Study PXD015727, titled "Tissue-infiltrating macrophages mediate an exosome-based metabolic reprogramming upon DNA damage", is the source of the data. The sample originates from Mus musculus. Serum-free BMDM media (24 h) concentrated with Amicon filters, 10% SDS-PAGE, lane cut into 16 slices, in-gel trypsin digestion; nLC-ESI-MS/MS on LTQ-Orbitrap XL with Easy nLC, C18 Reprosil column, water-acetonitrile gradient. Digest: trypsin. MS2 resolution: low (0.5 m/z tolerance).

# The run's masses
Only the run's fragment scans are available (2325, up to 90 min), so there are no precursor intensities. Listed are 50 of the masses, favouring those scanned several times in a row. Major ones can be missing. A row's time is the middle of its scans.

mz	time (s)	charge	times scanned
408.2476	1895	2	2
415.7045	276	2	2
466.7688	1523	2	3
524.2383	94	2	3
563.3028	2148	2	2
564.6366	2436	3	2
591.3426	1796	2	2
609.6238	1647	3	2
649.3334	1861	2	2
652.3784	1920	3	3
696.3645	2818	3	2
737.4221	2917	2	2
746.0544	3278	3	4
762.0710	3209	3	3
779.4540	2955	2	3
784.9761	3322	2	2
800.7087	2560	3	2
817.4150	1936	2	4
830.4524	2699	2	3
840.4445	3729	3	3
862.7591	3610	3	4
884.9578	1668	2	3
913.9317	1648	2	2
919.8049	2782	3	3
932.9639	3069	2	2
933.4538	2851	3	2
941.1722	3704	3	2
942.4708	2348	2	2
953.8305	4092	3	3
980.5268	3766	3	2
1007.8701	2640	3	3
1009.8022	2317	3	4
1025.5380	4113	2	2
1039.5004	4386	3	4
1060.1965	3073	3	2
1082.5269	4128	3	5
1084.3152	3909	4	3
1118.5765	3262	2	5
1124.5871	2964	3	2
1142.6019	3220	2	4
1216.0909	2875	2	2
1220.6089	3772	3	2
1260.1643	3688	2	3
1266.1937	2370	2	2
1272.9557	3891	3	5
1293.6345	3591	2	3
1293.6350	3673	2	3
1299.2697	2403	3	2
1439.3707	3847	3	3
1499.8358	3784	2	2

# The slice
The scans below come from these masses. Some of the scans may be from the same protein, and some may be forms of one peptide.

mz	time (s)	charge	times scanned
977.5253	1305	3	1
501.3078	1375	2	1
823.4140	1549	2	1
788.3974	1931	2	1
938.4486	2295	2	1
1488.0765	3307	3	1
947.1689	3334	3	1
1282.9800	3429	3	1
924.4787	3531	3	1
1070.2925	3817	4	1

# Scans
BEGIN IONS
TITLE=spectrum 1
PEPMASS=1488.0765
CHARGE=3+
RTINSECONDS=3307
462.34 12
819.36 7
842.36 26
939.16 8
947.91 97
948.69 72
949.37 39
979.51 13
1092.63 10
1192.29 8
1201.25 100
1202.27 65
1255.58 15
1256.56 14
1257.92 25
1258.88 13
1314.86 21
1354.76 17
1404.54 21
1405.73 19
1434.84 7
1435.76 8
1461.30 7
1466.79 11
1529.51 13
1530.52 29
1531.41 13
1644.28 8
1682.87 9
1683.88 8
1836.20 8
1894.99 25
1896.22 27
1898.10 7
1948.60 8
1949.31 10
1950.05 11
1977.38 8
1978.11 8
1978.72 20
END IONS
Assignment: HLEEPLSLQELDTSSGVLLPFFDPDTNIVYLC[Carbamidomethyl]GKGDSSIR
Assignment confidence: 0.90
Other possibilities: -
Protein: Coronin-1A (Coro1a, O89053)
Fragment matches: {"462.34": "y4", "819.36": "y8", "842.36": "y15(2+)", "939.16": "y17-H2O(2+)", "947.91": "y17(2+)", "979.51": "y9", "1092.63": "y10", "1192.29": "y21-H2O(2+)", "1201.25": "y21(2+)", "1255.58": "y11", "1256.56": "y11 M+1", "1257.92": "y22(2+)", "1354.76": "y12", "1435.76": "y26(2+)", "1644.28": "y30(2+)", "1682.87": "y15", "1683.88": "y15 M+1", "1894.99": "y17", "1977.38": "y36(2+)"}

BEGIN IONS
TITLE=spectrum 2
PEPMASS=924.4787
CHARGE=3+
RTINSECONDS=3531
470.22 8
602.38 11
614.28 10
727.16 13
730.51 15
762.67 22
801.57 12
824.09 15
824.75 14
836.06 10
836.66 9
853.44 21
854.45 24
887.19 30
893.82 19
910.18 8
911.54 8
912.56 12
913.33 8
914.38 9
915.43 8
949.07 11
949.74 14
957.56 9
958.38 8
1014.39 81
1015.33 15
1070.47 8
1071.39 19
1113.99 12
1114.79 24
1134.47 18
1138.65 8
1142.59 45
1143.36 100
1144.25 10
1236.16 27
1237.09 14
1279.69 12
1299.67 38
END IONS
Assignment: [Acetyl]-ATSWGSILQDEKQLEELAKQAIDR
Assignment confidence: 0.90
Other possibilities: -
Protein: Glutathione synthetase (Gss, P51855)
Fragment matches: {"470.22": "b4-H2O", "602.38": "y5", "614.28": "b6-H2O", "730.51": "y6", "801.57": "y7", "836.06": "y14(2+)", "853.44": "y22(3+)", "887.19": "y23(3+)", "893.82": "y15(2+)", "914.38": "y8", "957.56": "y16(2+)", "1014.39": "y17(2+)", "1070.47": "y18(2+)", "1113.99": "y19(2+)", "1142.59": "y20(2+)"}

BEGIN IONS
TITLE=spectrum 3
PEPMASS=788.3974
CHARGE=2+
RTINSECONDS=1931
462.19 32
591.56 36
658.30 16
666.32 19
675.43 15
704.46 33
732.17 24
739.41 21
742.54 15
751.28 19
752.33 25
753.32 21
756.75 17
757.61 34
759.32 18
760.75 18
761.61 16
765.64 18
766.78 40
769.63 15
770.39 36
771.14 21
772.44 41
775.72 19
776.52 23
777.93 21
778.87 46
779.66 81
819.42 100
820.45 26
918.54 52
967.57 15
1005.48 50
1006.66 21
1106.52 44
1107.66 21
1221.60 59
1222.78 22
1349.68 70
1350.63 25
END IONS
Assignment: ILGADTSVDLEETGR
Assignment confidence: 0.99
Other possibilities: -
Protein: ATP synthase F(1) complex subunit alpha, mitochondrial (Atp5f1a, Q03265)
Fragment matches: {"462.19": "y4", "591.56": "y5", "658.30": "b7", "675.43": "y13(2+)", "704.46": "y6", "732.17": "y14(2+)", "739.41": "b8-H2O", "757.61": "b8", "779.66": "precursor-H2O(2+)", "819.42": "y7", "820.45": "y7 M+1", "918.54": "y8", "967.57": "b10-H2O", "1005.48": "y9", "1006.66": "y9 M+1", "1106.52": "y10", "1107.66": "y10 M+1", "1221.60": "y11", "1222.78": "y11 M+1", "1349.68": "y13", "1350.63": "y13 M+1"}

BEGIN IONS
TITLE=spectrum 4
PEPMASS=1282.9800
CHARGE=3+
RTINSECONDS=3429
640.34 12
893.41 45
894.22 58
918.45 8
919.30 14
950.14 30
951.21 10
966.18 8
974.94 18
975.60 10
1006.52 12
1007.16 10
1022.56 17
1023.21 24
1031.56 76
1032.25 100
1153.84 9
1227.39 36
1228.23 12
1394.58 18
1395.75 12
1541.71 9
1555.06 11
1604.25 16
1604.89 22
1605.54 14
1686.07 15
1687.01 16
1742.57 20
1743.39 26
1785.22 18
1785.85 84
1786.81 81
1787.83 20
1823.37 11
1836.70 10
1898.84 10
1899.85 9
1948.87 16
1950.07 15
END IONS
Assignment: HLEEPLSLQELDTSSGVLLPFFDPDTNIVYLC[Carbamidomethyl]GK
Assignment confidence: 0.90
Other possibilities: -
Protein: Coronin-1A (Coro1a, O89053)
Fragment matches: {"640.34": "y5 or y11(2+)", "893.41": "y15(2+)", "918.45": "b17(2+)", "919.30": "b8", "950.14": "y16(2+)", "966.18": "b18-H2O(2+) or y8", "974.94": "b18(2+)", "1006.52": "y17(2+)", "1022.56": "b19-H2O(2+)", "1031.56": "b19(2+)", "1153.84": "b21(2+)", "1227.39": "b22(2+)", "1394.58": "y12", "1395.75": "y12 M+1", "1541.71": "y13", "1555.06": "b28(2+)", "1604.25": "b29(2+)", "1686.07": "b30(2+)", "1742.57": "b31(2+)", "1785.85": "y15", "1786.81": "y15 M+1", "1898.84": "y16", "1899.85": "y16 M+1", "1948.87": "b18", "1950.07": "b18 M+1"}

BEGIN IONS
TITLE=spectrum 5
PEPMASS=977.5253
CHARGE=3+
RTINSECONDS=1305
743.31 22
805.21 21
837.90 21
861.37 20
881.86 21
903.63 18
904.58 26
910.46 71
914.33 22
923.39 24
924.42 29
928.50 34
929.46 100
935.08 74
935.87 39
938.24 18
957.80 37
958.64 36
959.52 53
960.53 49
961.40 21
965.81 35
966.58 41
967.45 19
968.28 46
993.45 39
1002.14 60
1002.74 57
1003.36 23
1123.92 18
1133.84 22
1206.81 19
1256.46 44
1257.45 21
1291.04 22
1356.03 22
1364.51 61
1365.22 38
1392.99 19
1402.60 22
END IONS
Assignment: KGTVVAEKDRPHEGTRPVHAVFVSEGK
Assignment confidence: 0.90
Other possibilities: -
Protein: Coronin-1A (Coro1a, O89053)
Fragment matches: {"837.90": "b23(3+)", "881.86": "b16(2+)", "924.42": "y17(2+)", "928.50": "b9", "935.08": "y26(3+)", "1002.14": "y18(2+)", "1123.92": "y20(2+)", "1206.81": "b22(2+)", "1256.46": "b23(2+)", "1364.51": "b25(2+)", "1392.99": "b26(2+) or y26-H2O(2+)"}

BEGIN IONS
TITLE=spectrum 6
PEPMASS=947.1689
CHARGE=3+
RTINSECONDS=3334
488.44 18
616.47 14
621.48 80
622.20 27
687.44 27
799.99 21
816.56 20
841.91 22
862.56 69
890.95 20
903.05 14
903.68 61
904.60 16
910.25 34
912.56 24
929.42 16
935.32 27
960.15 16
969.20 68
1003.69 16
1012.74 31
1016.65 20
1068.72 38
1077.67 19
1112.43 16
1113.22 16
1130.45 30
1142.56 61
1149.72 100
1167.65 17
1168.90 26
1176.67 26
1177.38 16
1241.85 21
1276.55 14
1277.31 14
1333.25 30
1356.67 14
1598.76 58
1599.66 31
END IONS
Assignment: LTDNIFLEVLHSTDPQLSEAQSILR
Assignment confidence: 0.99
Other possibilities: -
Protein: Deoxynucleoside triphosphate triphosphohydrolase SAMHD1 (Samhd1, Q60710)
Fragment matches: {"488.44": "y4", "616.47": "y5", "621.48": "y11(2+)", "687.44": "y6", "799.99": "b14(2+)", "816.56": "y7", "841.91": "y15(2+)", "903.68": "y8", "904.60": "y8 M+1", "912.56": "b16(2+)", "929.42": "b8-NH3", "960.15": "b17-H2O(2+)", "969.20": "b17(2+)", "1016.65": "y9", "1068.72": "y19(2+)", "1112.43": "b20(2+)", "1142.56": "y20(2+)", "1167.65": "b21-H2O(2+)", "1176.67": "b21(2+)", "1241.85": "y11", "1276.55": "b23(2+)", "1333.25": "b24(2+)", "1356.67": "y12", "1598.76": "b14", "1599.66": "b14 M+1"}

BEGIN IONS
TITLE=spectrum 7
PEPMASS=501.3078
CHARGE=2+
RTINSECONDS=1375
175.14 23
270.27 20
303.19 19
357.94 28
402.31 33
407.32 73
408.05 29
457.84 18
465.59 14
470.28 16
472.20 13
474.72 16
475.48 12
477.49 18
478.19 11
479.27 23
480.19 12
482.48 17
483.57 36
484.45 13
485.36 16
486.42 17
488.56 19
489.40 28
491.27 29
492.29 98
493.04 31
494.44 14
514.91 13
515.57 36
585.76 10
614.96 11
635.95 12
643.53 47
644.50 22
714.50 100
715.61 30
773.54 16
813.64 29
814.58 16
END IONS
Assignment: STVAQLVKR
Assignment confidence: 0.99
Other possibilities: -
Protein: ATP synthase F(1) complex subunit alpha, mitochondrial (Atp5f1a, Q03265)
Fragment matches: {"175.14": "y1", "270.27": "b3-H2O", "303.19": "y2", "357.94": "y6(2+)", "402.31": "y3", "407.32": "y7(2+)", "457.84": "y8(2+)", "470.28": "b5-NH3", "492.29": "precursor-H2O(2+)", "515.57": "y4", "643.53": "y5", "644.50": "y5 M+1", "714.50": "y6", "715.61": "y6 M+1", "813.64": "y7", "814.58": "y7 M+1"}

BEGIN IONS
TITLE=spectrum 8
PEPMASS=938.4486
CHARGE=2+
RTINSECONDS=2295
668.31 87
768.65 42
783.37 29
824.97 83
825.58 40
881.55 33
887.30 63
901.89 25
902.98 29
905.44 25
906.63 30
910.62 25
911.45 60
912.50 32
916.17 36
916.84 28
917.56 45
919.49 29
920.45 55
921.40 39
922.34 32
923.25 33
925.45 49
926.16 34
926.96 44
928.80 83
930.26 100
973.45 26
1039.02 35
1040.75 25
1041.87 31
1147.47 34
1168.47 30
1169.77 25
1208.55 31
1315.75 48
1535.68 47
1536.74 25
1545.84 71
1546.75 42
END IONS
Assignment: NIIGYFEQKDSENYR
Assignment confidence: 0.99
Other possibilities: -
Protein: Endoplasmic reticulum resident protein 44 (Erp44, Q9D1Q6)
Fragment matches: {"668.31": "y5", "768.65": "y12(2+)", "783.37": "y6", "824.97": "y13(2+)", "881.55": "y14(2+)", "911.45": "y7", "912.50": "y7 M+1", "1168.47": "y9", "1208.55": "b10", "1315.75": "y10", "1535.68": "y12", "1536.74": "y12 M+1"}

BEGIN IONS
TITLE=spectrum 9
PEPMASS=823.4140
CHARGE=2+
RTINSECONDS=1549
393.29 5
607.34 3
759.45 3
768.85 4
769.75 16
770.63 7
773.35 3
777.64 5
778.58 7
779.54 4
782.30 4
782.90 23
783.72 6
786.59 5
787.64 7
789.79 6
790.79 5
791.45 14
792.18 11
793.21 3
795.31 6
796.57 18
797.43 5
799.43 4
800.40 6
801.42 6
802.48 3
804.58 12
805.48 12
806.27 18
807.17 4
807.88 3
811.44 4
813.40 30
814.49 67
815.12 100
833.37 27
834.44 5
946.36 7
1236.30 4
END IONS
Assignment: QLESNKIPEVDM[Oxidation]AR
Assignment confidence: 0.90
Other possibilities: -
Protein: Prosaposin (Psap, Q61207)
Fragment matches: {"393.29": "y3", "607.34": "y5", "759.45": "y13(2+)", "795.31": "b7-H2O", "796.57": "b7-NH3", "797.43": "b7-NH3 M+1", "813.40": "b7", "814.49": "precursor-H2O(2+)", "833.37": "y7", "834.44": "y7 M+1", "946.36": "y8"}

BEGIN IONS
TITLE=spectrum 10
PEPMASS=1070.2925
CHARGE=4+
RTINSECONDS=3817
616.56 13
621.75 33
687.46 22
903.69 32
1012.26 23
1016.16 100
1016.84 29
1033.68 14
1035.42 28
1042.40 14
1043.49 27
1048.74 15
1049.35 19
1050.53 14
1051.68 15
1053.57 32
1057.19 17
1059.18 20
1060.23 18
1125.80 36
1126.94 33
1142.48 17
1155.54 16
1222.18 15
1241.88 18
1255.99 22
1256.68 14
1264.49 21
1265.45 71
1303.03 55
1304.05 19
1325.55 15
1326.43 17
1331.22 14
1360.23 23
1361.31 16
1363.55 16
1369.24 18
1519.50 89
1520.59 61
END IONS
Compared with scan 6, the neutral mass is about 1438.66 Da heavier. Shared peaks include that scan's y5, y6, y8, y9, y11, y11(2+) and y20(2+). Shifted by that mass, divided by the ion's charge: that scan's b14(2+) to 1519.50 (b27(2+) here).
Assignment: ISTAIDDM[Oxidation]EAFTKLTDNIFLEVLHSTDPQLSEAQSILR
Assignment confidence: 0.90
Other possibilities: -
Protein: Deoxynucleoside triphosphate triphosphohydrolase SAMHD1 (Samhd1, Q60710)
Fragment matches: {"616.56": "y5", "621.75": "y11(2+)", "687.46": "y6", "903.69": "y8", "1012.26": "y18(2+)", "1016.84": "y9", "1142.48": "y20(2+)", "1241.88": "y11", "1255.99": "y22(2+)", "1265.45": "y33(3+)", "1303.03": "y34(3+)", "1331.22": "b36(3+)", "1360.23": "y36(3+)", "1519.50": "b27(2+)"}

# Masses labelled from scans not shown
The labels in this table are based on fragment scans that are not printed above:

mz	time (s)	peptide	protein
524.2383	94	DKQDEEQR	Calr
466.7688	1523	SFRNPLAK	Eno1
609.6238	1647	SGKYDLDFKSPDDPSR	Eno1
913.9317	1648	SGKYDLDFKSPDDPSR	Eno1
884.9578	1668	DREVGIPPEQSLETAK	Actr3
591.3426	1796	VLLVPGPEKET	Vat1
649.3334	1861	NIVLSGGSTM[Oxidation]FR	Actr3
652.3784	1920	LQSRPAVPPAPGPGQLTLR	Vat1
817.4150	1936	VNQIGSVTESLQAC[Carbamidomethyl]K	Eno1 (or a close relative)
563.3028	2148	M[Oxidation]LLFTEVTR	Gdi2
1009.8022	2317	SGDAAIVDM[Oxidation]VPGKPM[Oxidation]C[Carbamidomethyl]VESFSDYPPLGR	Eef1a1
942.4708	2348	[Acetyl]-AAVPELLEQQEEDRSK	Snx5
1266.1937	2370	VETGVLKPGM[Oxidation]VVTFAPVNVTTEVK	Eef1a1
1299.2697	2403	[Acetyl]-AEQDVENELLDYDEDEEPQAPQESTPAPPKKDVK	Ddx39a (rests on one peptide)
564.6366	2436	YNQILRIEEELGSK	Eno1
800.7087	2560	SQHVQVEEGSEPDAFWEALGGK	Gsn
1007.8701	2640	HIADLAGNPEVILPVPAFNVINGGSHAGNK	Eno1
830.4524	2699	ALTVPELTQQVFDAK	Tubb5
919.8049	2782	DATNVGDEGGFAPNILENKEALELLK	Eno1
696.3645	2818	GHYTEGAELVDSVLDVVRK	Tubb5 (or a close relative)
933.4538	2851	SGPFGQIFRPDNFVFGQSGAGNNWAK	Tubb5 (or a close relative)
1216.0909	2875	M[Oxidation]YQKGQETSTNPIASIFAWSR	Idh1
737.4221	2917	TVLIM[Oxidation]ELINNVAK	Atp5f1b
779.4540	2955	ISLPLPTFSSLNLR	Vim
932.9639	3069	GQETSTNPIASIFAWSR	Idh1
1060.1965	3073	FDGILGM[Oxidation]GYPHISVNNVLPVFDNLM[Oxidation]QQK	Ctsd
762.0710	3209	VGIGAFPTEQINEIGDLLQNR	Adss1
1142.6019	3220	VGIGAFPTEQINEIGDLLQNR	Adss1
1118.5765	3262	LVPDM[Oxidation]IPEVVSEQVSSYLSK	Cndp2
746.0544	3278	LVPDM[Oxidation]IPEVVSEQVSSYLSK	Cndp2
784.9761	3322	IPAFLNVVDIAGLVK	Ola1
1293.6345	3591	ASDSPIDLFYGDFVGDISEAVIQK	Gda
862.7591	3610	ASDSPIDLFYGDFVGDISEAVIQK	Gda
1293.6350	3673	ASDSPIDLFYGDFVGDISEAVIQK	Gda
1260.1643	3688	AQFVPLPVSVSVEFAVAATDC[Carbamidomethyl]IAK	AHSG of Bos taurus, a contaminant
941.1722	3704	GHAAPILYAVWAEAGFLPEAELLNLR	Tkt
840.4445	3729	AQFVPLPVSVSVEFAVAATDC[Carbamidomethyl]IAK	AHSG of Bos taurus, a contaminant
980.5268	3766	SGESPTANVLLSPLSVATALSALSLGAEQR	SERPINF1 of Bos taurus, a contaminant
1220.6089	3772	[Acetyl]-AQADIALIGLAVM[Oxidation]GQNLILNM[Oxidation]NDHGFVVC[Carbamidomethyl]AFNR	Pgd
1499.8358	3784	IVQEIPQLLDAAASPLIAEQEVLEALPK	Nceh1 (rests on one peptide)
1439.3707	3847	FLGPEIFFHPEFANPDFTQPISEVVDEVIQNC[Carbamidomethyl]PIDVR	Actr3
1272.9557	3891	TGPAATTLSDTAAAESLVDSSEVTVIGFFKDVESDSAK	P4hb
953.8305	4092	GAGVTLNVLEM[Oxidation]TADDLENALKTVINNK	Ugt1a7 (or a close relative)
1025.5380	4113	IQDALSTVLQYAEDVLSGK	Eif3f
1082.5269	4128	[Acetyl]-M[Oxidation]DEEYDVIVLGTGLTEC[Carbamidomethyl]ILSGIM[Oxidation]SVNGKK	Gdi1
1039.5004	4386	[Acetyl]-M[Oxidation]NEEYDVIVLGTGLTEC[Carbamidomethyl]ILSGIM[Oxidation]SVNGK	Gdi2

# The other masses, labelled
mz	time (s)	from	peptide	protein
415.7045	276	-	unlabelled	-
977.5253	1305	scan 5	KGTVVAEKDRPHEGTRPVHAVFVSEGK	Coro1a
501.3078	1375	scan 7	STVAQLVKR	Atp5f1a
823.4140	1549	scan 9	QLESNKIPEVDM[Oxidation]AR	Psap
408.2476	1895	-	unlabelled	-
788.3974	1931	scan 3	ILGADTSVDLEETGR	Atp5f1a
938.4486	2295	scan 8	NIIGYFEQKDSENYR	Erp44
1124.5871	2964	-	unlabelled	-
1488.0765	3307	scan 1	HLEEPLSLQELDTSSGVLLPFFDPDTNIVYLC[Carbamidomethyl]GKGDSSIR	Coro1a
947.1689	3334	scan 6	LTDNIFLEVLHSTDPQLSEAQSILR	Samhd1
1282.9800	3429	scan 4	HLEEPLSLQELDTSSGVLLPFFDPDTNIVYLC[Carbamidomethyl]GK	Coro1a
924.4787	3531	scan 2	[Acetyl]-ATSWGSILQDEKQLEELAKQAIDR	Gss
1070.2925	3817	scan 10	ISTAIDDM[Oxidation]EAFTKLTDNIFLEVLHSTDPQLSEAQSILR	Samhd1
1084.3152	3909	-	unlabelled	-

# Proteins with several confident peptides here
- Scans 1, 4 and 5: 3 peptides of Coronin-1A (Coro1a, O89053). These scans cover residues 207-233 and 254-293 of its 461 residues.
- Scans 3 and 7: 2 peptides of ATP synthase F(1) complex subunit alpha, mitochondrial (Atp5f1a, Q03265). These scans cover residues 59-73 and 254-262 of its 553 residues.
- Scans 6 and 10: 2 peptides of Deoxynucleoside triphosphate triphosphohydrolase SAMHD1 (Samhd1, Q60710). These scans cover residues 452-489 of its 658 residues.